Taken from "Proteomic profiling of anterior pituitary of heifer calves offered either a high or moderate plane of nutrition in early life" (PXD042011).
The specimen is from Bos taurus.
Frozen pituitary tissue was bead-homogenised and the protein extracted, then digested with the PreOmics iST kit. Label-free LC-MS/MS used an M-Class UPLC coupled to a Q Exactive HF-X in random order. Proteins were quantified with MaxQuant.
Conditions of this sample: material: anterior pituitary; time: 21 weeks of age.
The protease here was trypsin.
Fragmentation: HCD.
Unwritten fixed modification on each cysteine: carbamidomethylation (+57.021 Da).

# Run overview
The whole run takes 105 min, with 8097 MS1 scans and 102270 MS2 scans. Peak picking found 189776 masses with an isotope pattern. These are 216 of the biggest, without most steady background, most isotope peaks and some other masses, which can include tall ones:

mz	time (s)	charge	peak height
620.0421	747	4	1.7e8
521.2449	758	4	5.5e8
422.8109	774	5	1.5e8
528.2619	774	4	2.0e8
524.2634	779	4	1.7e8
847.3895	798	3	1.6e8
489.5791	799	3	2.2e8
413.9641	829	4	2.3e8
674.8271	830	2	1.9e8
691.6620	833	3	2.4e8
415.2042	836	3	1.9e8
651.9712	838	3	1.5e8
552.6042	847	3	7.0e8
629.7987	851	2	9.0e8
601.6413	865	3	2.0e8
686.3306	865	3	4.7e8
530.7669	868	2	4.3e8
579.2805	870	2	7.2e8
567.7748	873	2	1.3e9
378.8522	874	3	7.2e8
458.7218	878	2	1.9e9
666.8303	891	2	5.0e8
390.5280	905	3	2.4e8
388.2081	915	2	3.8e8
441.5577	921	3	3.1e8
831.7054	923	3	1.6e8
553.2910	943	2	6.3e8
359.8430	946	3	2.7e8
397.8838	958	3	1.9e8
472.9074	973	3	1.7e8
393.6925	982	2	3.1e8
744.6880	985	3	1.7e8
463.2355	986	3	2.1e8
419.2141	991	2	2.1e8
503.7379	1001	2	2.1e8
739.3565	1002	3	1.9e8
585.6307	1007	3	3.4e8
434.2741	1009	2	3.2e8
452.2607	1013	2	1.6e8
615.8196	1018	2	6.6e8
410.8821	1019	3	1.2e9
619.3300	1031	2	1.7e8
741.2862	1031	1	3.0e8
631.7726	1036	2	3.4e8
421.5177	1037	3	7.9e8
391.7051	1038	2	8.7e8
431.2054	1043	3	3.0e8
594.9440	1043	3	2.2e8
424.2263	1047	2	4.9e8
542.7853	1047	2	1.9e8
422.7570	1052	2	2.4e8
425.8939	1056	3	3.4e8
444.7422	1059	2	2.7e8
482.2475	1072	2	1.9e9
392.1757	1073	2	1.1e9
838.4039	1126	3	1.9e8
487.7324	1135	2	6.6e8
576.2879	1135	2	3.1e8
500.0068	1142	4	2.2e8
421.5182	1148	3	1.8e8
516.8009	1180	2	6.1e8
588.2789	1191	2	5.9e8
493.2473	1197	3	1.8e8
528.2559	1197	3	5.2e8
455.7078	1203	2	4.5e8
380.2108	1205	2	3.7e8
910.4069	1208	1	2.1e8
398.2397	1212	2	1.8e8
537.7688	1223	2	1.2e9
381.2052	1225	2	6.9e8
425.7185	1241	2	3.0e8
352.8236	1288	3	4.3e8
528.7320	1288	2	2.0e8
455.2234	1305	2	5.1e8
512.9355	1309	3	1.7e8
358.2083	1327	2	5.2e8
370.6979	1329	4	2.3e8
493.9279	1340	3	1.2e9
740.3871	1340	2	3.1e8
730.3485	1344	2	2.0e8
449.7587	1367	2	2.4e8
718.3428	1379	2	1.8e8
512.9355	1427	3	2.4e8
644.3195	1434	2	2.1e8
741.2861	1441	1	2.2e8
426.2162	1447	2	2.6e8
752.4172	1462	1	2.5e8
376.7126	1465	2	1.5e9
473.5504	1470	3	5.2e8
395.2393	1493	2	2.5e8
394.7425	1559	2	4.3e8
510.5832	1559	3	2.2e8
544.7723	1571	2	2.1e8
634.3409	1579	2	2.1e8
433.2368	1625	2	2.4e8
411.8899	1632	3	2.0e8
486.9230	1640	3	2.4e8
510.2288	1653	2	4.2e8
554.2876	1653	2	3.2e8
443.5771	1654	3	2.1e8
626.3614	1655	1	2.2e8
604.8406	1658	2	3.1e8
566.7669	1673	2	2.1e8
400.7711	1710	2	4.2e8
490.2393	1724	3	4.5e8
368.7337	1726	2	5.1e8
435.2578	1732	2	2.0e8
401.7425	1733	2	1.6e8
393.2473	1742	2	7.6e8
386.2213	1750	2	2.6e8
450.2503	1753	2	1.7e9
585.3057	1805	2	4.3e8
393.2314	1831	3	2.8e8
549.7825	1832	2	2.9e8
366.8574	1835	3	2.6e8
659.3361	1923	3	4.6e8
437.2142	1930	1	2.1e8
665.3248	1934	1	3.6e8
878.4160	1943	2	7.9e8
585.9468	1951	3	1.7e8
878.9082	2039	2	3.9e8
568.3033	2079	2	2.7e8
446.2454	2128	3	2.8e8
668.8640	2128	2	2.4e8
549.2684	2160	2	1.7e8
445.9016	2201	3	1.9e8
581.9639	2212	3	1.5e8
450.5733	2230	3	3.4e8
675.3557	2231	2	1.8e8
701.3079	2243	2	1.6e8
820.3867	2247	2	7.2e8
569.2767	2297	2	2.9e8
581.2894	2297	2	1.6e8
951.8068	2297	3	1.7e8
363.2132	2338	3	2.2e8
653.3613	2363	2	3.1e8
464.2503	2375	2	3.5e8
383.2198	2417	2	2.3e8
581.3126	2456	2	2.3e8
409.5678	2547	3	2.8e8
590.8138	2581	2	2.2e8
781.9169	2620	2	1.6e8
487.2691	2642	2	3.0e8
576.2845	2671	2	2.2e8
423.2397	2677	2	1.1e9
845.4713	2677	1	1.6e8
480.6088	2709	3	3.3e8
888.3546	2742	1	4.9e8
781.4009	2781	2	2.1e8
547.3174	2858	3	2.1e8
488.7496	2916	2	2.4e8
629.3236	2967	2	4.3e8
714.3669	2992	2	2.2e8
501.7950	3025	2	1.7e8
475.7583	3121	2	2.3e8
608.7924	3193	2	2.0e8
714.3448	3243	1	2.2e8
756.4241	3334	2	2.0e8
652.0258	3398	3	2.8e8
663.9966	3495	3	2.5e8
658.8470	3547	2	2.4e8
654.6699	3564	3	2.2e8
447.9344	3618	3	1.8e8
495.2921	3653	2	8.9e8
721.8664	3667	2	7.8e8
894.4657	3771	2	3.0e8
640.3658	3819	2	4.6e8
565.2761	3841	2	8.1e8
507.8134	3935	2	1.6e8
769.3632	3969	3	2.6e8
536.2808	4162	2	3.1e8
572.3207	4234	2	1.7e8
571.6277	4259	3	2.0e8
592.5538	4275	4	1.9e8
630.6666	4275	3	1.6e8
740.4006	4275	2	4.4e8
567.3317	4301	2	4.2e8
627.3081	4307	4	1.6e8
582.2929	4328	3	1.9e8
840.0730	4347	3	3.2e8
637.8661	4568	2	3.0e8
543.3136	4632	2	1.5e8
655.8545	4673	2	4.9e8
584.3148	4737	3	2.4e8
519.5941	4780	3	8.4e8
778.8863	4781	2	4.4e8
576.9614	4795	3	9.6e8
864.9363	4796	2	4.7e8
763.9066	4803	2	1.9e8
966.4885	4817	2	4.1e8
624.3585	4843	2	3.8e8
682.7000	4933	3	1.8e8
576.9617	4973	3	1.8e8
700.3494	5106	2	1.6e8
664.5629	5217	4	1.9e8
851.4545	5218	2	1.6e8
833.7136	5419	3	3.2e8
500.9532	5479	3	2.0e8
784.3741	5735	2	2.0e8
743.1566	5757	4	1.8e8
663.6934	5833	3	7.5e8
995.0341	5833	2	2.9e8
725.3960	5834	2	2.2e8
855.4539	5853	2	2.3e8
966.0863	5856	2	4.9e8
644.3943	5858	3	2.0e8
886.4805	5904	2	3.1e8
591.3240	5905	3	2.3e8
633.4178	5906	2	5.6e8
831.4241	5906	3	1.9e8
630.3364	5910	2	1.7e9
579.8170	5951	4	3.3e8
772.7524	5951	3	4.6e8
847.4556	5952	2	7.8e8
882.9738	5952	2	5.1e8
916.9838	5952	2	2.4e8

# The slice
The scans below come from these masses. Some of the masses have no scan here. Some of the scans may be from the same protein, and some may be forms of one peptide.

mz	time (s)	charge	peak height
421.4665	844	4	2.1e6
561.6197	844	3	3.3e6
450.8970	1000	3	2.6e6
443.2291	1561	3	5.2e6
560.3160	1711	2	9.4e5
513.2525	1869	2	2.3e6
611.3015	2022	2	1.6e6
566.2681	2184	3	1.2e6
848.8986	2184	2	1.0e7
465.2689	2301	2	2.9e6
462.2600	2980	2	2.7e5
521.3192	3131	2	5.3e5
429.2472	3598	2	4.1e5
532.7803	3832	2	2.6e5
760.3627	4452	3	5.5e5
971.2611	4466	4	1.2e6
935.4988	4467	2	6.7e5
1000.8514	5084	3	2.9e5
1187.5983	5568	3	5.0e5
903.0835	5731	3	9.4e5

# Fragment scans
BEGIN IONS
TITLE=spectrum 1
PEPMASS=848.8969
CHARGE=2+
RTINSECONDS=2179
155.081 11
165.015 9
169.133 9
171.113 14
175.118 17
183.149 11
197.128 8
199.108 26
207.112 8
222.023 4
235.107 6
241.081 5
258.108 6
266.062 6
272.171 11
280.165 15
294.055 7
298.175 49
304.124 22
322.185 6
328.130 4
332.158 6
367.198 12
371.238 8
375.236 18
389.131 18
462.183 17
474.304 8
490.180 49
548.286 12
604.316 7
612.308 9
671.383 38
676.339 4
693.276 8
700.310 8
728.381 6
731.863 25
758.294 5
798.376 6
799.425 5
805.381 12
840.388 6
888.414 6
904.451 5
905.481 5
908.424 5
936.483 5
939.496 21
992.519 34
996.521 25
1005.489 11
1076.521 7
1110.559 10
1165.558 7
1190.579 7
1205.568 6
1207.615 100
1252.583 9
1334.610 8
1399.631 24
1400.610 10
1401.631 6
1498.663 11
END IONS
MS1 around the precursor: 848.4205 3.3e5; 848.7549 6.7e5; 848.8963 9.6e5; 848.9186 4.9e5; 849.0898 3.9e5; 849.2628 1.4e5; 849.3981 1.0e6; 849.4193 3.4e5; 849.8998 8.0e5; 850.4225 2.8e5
Assignment: YAQEEATVEQPEFR (very likely, 90%)
Protein: Small G protein signaling modulator 3 (SGSM3, Q2KI13)
Assigned peaks:
| m/z | ion |
|---|---|
| 175.118 | y1 |
| 207.112 | a2 |
| 235.107 | b2 |
| 322.185 | y2 |
| 548.286 | y4 |
| 676.339 | y5 |
| 805.381 | y6 |
| 840.388 | precursor-NH3++ |
| 904.451 | y7 |
| 1005.489 | y8 |
| 1076.521 | y9 |
| 1205.568 | y10 |
| 1334.610 | y11 |

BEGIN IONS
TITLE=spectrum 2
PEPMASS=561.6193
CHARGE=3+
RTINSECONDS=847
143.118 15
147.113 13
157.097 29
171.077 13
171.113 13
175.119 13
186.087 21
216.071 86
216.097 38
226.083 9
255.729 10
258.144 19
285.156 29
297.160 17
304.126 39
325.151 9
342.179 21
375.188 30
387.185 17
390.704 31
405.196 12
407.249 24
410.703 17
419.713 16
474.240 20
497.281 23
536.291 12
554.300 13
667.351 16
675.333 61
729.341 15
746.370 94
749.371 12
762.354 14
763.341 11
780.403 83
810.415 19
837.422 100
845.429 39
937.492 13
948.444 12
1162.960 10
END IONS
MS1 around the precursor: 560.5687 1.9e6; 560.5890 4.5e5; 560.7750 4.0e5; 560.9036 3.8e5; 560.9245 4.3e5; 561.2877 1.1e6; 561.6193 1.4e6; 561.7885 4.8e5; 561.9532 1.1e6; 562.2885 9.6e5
Assignment: RLHEGSSAVANGVEEK (near certain, 99%)
Protein: Septin 9 (SEPTIN9, A0A3Q1MB56)
Assigned peaks:
| m/z | ion |
|---|---|
| 147.113 | y1 |
| 258.144 | y2-H2O |
| 285.156 | internal VAN |
| 297.160 | b5++ |
| 342.179 | internal VANG |
| 375.188 | b7-H2O++ |
| 387.185 | y3-H2O |
| 405.196 | y3 |
| 407.249 | b3 |
| 410.703 | b8-H2O++ |
| 419.713 | b8++ |
| 536.291 | b4 |
| 675.333 | y6 |
| 729.341 | y7-NH3 |
| 746.370 | y7 |
| 749.371 | b7-H2O |
| 845.429 | y8 |
| 937.492 | b9 |

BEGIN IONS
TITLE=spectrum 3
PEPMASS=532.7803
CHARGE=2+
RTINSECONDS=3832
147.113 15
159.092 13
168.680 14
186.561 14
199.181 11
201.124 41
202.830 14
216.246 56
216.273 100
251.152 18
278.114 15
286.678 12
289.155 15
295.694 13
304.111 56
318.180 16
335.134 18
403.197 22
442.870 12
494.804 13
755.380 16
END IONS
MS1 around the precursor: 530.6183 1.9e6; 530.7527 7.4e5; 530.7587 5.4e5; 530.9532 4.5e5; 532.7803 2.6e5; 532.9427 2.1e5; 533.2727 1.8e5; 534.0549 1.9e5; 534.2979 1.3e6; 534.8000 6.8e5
Assignment: unknown

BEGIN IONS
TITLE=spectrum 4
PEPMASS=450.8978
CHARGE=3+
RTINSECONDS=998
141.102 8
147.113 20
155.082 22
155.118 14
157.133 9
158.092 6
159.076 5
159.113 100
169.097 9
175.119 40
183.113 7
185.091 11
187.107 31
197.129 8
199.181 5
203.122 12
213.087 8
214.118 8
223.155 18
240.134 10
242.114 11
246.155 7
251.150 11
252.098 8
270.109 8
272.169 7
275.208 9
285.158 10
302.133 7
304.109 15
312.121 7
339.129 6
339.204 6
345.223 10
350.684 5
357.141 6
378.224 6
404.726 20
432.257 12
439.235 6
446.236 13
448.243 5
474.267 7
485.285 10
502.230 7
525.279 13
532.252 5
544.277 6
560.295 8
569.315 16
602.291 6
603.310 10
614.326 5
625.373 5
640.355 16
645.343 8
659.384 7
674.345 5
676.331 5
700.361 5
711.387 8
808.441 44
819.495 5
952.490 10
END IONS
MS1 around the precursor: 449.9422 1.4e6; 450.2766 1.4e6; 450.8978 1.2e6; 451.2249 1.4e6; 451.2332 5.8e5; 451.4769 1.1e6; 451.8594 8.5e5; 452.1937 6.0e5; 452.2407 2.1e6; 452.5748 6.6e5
Assignment: SVDPGSPAAHSGLR (near certain, 99%)
Protein: Na(+)/H(+) exchange regulatory cofactor NHE-RF (NHERF2, G3N1L5)
Assigned peaks:
| m/z | ion |
|---|---|
| 155.082 | internal PG |
| 158.092 | y1-NH3 |
| 159.113 | a2 |
| 169.097 | b2-H2O |
| 175.119 | y1 |
| 185.091 | internal SP |
| 187.107 | b2 |
| 213.087 | internal DP |
| 240.134 | internal PAA |
| 242.114 | internal PGS |
| 270.109 | internal DPG |
| 285.158 | y5++ |
| 302.133 | b3 |
| 345.223 | y3 |
| 357.141 | internal DPGS |
| 404.726 | y8++ |
| 432.257 | y4 |
| 439.235 | y9-H2O++ |
| 448.243 | y9++ |
| 525.279 | y11++ |
| 532.252 | b12++ |
| 569.315 | y5 |
| 640.355 | y6 |
| 711.387 | y7 |
| 808.441 | y8 |
| 952.490 | y10 |

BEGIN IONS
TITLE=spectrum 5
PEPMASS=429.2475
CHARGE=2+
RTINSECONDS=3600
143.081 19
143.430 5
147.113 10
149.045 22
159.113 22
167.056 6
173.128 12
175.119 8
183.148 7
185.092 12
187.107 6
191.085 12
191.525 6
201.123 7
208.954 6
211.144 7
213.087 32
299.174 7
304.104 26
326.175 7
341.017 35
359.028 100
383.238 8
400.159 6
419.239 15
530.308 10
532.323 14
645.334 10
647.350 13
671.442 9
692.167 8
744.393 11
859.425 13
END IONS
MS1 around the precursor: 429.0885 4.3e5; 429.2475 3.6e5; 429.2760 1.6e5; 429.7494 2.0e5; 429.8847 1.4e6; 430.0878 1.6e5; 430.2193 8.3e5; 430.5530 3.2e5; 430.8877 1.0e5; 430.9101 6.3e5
Assignment: LPDIPFR (near certain, 99%)
Protein: INTS8 protein (INTS8, A5PJS8)
Assigned peaks:
| m/z | ion |
|---|---|
| 175.119 | y1 |
| 183.148 | a2 |
| 211.144 | b2 |
| 419.239 | y3 |
| 532.323 | y4 |
| 647.350 | y5 |
Likely co-fragmented peptide: LSMPDVDFHVK, charge 3, m/z 429.88; its peaks: y1 147.113, b2 201.123, y3 383.238, y4 530.308, y5 645.334, y7 859.425

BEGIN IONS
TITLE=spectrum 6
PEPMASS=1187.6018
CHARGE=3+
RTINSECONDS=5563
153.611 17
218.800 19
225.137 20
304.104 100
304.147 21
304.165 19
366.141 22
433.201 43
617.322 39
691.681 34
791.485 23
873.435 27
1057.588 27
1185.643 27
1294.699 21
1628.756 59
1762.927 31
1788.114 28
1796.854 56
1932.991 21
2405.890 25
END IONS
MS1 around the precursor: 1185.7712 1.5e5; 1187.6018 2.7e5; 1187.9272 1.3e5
Assignment: KLEMSELLLQQFSSQPAPDSSQQLQQALEER with an M+2 precursor (very likely, 90%)
Protein: Golgin A2 (GOLGA2, A0A3Q1LTM9)
Assigned peaks:
| m/z | ion |
|---|---|
| 304.165 | y2 |
| 433.201 | y3 |
| 617.322 | y5 |
| 873.435 | y7 |
| 1057.588 | b9 |
| 1185.643 | b10 |
| 1628.756 | y14 |
| 1796.854 | y16 |

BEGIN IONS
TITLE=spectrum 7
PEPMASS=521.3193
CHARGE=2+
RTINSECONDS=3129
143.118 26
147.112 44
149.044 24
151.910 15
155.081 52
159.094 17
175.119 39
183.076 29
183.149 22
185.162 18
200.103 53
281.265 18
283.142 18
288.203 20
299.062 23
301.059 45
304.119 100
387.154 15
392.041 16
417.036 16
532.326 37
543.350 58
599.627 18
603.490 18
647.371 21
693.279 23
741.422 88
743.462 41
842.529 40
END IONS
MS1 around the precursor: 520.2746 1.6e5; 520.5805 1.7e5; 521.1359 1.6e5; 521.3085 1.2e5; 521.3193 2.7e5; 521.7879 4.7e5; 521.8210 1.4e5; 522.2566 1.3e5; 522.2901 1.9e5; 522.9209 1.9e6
Assignment: AQVSIPLSVK (very likely, 90%)
Protein: Receptor-interacting serine/threonine-protein kinase 1 (RIPK1, A0AAF6DMH7)
Assigned peaks:
| m/z | ion |
|---|---|
| 147.112 | y1 |
| 183.076 | b2-NH3 |
| 200.103 | b2 |
| 543.350 | y5 |
| 743.462 | y7 |
| 842.529 | y8 |

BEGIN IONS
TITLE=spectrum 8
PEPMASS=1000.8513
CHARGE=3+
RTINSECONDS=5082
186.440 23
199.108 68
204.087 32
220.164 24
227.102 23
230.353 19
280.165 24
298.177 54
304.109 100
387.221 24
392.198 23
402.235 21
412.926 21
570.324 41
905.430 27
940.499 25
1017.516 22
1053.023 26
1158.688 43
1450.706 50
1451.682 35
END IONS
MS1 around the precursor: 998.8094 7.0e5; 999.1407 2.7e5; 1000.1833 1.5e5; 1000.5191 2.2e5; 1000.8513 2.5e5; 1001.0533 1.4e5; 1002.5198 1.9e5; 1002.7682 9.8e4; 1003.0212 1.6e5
Assignment: TPVPETNLLGNTPTIPFTSLPSRDESSK with an M+2 precursor (toss-up, 60%); or other (toss-up, 40%)
Protein: Receptor-interacting serine/threonine-protein kinase 1 (RIPK1, A0AAF6DMH7), if the peptide is right
Assigned peaks:
| m/z | ion |
|---|---|
| 199.108 | b2 |
| 280.165 | b3-H2O |
| 298.177 | b3 |
| 905.430 | y8 |
| 1017.516 | y19++ |
| 1450.706 | y13 |

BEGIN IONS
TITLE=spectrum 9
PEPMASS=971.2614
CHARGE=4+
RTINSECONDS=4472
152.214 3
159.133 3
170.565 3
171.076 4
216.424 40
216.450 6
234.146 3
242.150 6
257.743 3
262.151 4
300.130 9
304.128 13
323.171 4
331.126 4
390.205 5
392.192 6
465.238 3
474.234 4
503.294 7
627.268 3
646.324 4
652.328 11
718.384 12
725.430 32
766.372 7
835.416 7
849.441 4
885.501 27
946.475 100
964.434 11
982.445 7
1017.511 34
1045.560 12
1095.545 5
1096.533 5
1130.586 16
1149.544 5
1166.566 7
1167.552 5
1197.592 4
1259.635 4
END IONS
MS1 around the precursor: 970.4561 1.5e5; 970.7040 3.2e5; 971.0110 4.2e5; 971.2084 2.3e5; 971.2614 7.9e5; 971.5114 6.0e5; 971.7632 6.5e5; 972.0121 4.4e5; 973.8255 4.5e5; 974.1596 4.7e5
Assignment: RVEIQVPKPAEGPASPIPPQSLENSELAPMSQLQSR with an M+1 precursor (very likely, 90%)
Protein: Septin 9 (SEPTIN9, A0A3Q1MB56)
Assigned peaks:
| m/z | ion |
|---|---|
| 242.150 | internal IQ |
| 262.151 | y2 |
| 323.171 | internal PPQ |
| 331.126 | internal ENS |
| 390.205 | y3 |
| 503.294 | y4 |
| 652.328 | internal PPQSLE |
| 718.384 | y6 |
| 725.430 | b6 |
| 885.501 | b17++ |
| 946.475 | y8 |
| 1017.511 | y9 |
| 1130.586 | y10 |
| 1259.635 | y11 |

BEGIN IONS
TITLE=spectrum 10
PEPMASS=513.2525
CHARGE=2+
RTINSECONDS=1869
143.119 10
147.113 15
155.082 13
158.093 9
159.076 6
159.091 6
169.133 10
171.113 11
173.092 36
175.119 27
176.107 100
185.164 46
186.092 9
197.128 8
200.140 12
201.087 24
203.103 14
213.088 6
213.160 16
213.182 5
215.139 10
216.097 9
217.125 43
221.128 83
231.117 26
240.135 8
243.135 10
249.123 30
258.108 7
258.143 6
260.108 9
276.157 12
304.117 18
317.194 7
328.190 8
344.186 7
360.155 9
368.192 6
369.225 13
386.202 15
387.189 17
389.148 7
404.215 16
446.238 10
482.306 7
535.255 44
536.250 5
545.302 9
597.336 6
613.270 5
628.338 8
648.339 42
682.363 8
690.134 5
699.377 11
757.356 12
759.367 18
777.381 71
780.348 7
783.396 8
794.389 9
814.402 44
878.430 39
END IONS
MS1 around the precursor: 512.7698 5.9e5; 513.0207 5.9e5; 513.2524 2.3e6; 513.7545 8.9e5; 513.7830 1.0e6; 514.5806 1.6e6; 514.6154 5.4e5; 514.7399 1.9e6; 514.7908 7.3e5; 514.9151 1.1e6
Assignment: FTELMQEK (near certain, 99%)
Protein: Golgin A2 (GOLGA2, A0A3Q1LTM9)
Assigned peaks:
| m/z | ion |
|---|---|
| 147.113 | y1 |
| 221.128 | a2 |
| 249.123 | b2 |
| 258.143 | y2-H2O |
| 276.157 | y2 |
| 360.155 | b3-H2O |
| 386.202 | y3-H2O |
| 387.189 | y3-NH3 |
| 389.148 | internal MQE |
| 404.215 | y3 |
| 535.255 | y4 |
| 648.339 | y5 |
| 759.367 | y6-H2O |
| 777.381 | y6 |
| 878.430 | y7 |

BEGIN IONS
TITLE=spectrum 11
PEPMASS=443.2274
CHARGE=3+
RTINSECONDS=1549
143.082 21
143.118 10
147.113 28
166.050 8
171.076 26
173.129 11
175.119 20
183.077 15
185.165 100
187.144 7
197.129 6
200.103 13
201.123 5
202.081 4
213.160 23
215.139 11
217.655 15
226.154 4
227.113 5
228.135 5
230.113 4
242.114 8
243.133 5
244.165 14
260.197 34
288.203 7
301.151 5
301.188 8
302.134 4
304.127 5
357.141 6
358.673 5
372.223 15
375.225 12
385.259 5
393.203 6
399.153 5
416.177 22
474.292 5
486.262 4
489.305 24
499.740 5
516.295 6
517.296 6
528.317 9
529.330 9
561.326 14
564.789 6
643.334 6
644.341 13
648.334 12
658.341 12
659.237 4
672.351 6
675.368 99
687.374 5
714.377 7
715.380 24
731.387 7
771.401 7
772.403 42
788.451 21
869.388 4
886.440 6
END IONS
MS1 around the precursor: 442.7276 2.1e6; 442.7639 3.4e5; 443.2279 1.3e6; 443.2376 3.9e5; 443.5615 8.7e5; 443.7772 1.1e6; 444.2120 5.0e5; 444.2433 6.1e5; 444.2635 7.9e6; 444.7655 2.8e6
Assignment: AQLETHMEQLK (very likely, 90%)
Protein: Golgin A2 (GOLGA2, A0A3Q1LTM9)
Assigned peaks:
| m/z | ion |
|---|---|
| 147.113 | y1 |
| 183.077 | b2-NH3 |
| 200.103 | b2 |
| 260.197 | y2 |
| 393.203 | y6++ |
| 499.740 | y8-NH3++ |
| 517.296 | y4 |
| 564.789 | y9++ |
| 648.334 | y5 |
| 886.440 | y7 |

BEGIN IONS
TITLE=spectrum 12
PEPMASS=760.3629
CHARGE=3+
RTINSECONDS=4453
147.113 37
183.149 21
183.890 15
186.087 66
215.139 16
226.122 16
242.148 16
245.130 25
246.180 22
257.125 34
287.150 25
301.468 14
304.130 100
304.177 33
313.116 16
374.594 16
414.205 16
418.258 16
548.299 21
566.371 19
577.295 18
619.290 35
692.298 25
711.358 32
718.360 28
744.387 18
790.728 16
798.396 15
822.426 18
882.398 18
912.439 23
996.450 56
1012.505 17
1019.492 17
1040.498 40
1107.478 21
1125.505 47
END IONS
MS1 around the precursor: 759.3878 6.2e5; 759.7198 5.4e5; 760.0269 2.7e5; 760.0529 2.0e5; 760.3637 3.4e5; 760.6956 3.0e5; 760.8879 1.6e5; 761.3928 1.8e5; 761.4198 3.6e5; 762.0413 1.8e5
Assignment: FRPFYSNQLEDYVEEDVK with an M+1 precursor (near certain, 99%)
Protein: Receptor-interacting serine/threonine-protein kinase 1 (RIPK1, A0AAF6DMH7)
Assigned peaks:
| m/z | ion |
|---|---|
| 147.113 | y1 |
| 242.148 | internal QL |
| 245.130 | internal PF |
| 246.180 | y2 |
| 287.150 | b2-NH3 |
| 304.177 | b2 |
| 548.299 | b4 |
| 577.295 | b9++ |
| 619.290 | y5 |
| 711.358 | b5 |
| 718.360 | y6 |
| 798.396 | b6 |
| 912.439 | b7 |
| 996.450 | y8 |
| 1012.505 | a8 |
| 1040.498 | b8 |
| 1107.478 | y9-H2O |
| 1125.505 | y9 |

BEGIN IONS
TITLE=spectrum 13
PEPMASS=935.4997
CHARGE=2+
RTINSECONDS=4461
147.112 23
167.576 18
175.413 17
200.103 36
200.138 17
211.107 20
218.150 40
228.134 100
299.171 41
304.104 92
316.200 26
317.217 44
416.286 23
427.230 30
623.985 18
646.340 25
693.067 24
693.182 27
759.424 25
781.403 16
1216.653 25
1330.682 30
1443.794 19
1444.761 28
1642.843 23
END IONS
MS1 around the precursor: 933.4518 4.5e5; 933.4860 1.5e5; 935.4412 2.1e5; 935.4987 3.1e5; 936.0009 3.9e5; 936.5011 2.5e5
Assignment: VQAQLNSEQLLDDVVAK (near certain, 99%)
Protein: UAP56-interacting factor (FYTTD1, Q17QU6)
Assigned peaks:
| m/z | ion |
|---|---|
| 147.112 | y1 |
| 200.103 | internal QA |
| 200.138 | a2 |
| 211.107 | b2-NH3 |
| 218.150 | y2 |
| 228.134 | b2 |
| 299.171 | b3 |
| 317.217 | y3 |
| 416.286 | y4 |
| 427.230 | b4 |
| 646.340 | y6 |
| 759.424 | y7 |
| 1330.682 | y12 |

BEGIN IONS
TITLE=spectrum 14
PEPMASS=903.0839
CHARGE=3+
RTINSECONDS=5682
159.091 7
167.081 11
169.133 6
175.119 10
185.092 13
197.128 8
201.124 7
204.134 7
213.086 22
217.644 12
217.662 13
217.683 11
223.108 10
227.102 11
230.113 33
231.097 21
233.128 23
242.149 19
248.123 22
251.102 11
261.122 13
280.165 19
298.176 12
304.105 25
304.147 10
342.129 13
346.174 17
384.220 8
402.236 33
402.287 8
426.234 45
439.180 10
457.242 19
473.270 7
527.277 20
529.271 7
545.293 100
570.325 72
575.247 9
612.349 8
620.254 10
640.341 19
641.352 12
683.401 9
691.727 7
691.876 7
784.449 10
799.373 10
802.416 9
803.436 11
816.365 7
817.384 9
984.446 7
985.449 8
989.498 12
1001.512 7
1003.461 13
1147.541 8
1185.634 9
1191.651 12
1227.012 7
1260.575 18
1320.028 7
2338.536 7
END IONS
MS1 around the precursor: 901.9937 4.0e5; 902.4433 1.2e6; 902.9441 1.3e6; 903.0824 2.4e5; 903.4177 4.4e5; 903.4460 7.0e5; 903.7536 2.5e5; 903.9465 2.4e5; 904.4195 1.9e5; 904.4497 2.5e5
Assignment: unassigned

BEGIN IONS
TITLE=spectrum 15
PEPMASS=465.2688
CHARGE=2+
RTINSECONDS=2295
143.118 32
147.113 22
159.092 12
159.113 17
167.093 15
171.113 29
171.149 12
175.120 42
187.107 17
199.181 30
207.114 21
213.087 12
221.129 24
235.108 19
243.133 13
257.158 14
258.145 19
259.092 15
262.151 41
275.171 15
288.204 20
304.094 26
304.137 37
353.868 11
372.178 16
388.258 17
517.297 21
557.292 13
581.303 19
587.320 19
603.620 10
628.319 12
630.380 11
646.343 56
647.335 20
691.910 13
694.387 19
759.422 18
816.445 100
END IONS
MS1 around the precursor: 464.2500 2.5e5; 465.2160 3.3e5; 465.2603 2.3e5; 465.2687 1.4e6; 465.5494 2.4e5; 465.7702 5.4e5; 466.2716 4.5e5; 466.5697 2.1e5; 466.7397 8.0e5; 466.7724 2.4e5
Assignment: LGIEELQK (near certain, 99%)
Protein: Golgin A2 (GOLGA2, A0A3Q1LTM9)
Assigned peaks:
| m/z | ion |
|---|---|
| 143.118 | a2 |
| 147.113 | y1 |
| 171.113 | b2 |
| 257.158 | y2-H2O |
| 258.145 | y2-NH3 |
| 275.171 | y2 |
| 372.178 | internal IEE |
| 388.258 | y3 |
| 517.297 | y4 |
| 646.343 | y5 |
| 759.422 | y6 |
| 816.445 | y7 |

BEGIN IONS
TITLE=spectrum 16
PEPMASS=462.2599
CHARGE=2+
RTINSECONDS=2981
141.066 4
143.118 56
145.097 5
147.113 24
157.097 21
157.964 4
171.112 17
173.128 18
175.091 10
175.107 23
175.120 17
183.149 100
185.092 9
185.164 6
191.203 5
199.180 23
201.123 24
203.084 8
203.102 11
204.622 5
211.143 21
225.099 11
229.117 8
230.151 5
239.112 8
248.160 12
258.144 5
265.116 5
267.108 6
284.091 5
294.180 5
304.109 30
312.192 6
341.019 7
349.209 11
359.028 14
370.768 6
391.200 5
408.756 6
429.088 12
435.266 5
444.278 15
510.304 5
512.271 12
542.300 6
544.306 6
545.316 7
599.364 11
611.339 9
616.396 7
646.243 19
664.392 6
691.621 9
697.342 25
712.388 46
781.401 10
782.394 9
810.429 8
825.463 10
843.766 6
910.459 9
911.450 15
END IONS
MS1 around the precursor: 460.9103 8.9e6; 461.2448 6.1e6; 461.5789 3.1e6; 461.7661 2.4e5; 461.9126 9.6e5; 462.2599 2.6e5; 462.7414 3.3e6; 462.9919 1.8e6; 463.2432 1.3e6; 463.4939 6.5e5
Assignment: none found

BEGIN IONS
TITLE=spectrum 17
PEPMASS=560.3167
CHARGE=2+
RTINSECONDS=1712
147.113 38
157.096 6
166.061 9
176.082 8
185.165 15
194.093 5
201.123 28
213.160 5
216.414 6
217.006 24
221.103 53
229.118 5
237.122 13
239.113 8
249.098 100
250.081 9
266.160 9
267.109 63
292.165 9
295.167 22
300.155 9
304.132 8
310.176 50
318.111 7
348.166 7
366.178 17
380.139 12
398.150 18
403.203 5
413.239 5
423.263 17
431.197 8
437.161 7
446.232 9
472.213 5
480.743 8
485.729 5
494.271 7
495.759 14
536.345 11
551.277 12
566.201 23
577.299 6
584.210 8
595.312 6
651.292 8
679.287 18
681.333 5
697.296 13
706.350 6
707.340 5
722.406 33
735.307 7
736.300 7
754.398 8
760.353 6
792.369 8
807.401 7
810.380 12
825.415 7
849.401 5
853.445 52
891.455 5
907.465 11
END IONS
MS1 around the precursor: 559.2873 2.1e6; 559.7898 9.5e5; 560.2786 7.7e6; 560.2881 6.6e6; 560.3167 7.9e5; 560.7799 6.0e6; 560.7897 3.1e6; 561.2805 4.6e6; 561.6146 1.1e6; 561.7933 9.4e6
Assignment: VLNAQRAGYK (very likely, 90%)
Protein: E3 ubiquitin-protein ligase RNF13 (RNF13, Q0VD51)
Assigned peaks:
| m/z | ion |
|---|---|
| 147.113 | y1 |
| 185.165 | a2 |
| 213.160 | b2 |
| 292.165 | y2-H2O |
| 310.176 | y2 |
| 907.465 | y8 |

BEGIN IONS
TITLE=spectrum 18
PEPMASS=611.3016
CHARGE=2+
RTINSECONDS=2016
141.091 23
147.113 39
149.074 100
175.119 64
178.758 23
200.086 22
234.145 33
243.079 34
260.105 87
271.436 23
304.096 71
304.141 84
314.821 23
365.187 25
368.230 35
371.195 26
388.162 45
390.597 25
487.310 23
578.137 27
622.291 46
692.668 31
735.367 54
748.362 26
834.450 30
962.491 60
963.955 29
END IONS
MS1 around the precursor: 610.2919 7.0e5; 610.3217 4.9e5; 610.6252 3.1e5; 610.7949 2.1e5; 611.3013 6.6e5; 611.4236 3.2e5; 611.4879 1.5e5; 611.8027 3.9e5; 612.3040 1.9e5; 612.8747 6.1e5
Assignment: MQQVLEQMSK (near certain, 99%)
Protein: Golgin A2 (GOLGA2, A0A3Q1LTM9)
Assigned peaks:
| m/z | ion |
|---|---|
| 147.113 | y1 |
| 234.145 | y2 |
| 243.079 | b2-NH3 |
| 260.105 | b2 |
| 365.187 | y3 |
| 371.195 | internal LEQ |
| 388.162 | b3 |
| 622.291 | y5 |
| 735.367 | y6 |
| 834.450 | y7 |
| 962.491 | y8 |

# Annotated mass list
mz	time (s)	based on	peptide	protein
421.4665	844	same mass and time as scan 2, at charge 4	RLHEGSSAVANGVEEK	SEPTIN9
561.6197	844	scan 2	RLHEGSSAVANGVEEK	SEPTIN9
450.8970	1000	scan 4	SVDPGSPAAHSGLR	NHERF2
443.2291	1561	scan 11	AQLETHMEQLK	GOLGA2
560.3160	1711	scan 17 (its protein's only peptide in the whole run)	VLNAQRAGYK	RNF13 (rests on one peptide)
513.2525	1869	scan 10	FTELMQEK	GOLGA2
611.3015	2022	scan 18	MQQVLEQMSK	GOLGA2
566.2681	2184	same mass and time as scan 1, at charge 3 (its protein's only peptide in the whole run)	YAQEEATVEQPEFR	SGSM3 (rests on one peptide)
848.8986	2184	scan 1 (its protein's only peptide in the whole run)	YAQEEATVEQPEFR	SGSM3 (rests on one peptide)
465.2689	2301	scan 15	LGIEELQK	GOLGA2
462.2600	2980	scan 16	unassigned	-
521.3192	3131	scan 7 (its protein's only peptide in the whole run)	AQVSIPLSVK	RIPK1 (rests on one peptide)
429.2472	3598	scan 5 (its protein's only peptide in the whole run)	LPDIPFR	INTS8 (rests on one peptide)
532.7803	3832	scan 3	unassigned	-
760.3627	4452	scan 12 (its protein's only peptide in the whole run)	FRPFYSNQLEDYVEEDVK with an M+1 precursor	RIPK1 (rests on one peptide)
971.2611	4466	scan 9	RVEIQVPKPAEGPASPIPPQSLENSELAPMSQLQSR with an M+1 precursor	SEPTIN9
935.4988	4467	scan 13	VQAQLNSEQLLDDVVAK	FYTTD1
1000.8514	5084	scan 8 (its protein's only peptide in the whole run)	TPVPETNLLGNTPTIPFTSLPSRDESSK with an M+2 precursor (uncertain)	RIPK1, if the peptide is right (rests on one peptide)
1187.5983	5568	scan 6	KLEMSELLLQQFSSQPAPDSSQQLQQALEER with an M+2 precursor	GOLGA2
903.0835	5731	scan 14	unassigned	-

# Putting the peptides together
- Scans 2 and 9: 2 peptides of Septin 9 (SEPTIN9, A0A3Q1MB56). These scans cover residues 186-221 and 563-578 of its 585 residues.
- Scans 6, 10, 11, 15 and 18: 5 peptides of Golgin A2 (GOLGA2, A0A3Q1LTM9). These scans cover residues 367-416, 444-453 and 843-850 of its 1032 residues.
- Scans 7 and 12: 2 peptides of Receptor-interacting serine/threonine-protein kinase 1 (RIPK1, A0AAF6DMH7). These scans cover residues 106-115 and 285-302 of its 669 residues. Scan 8 may belong here too.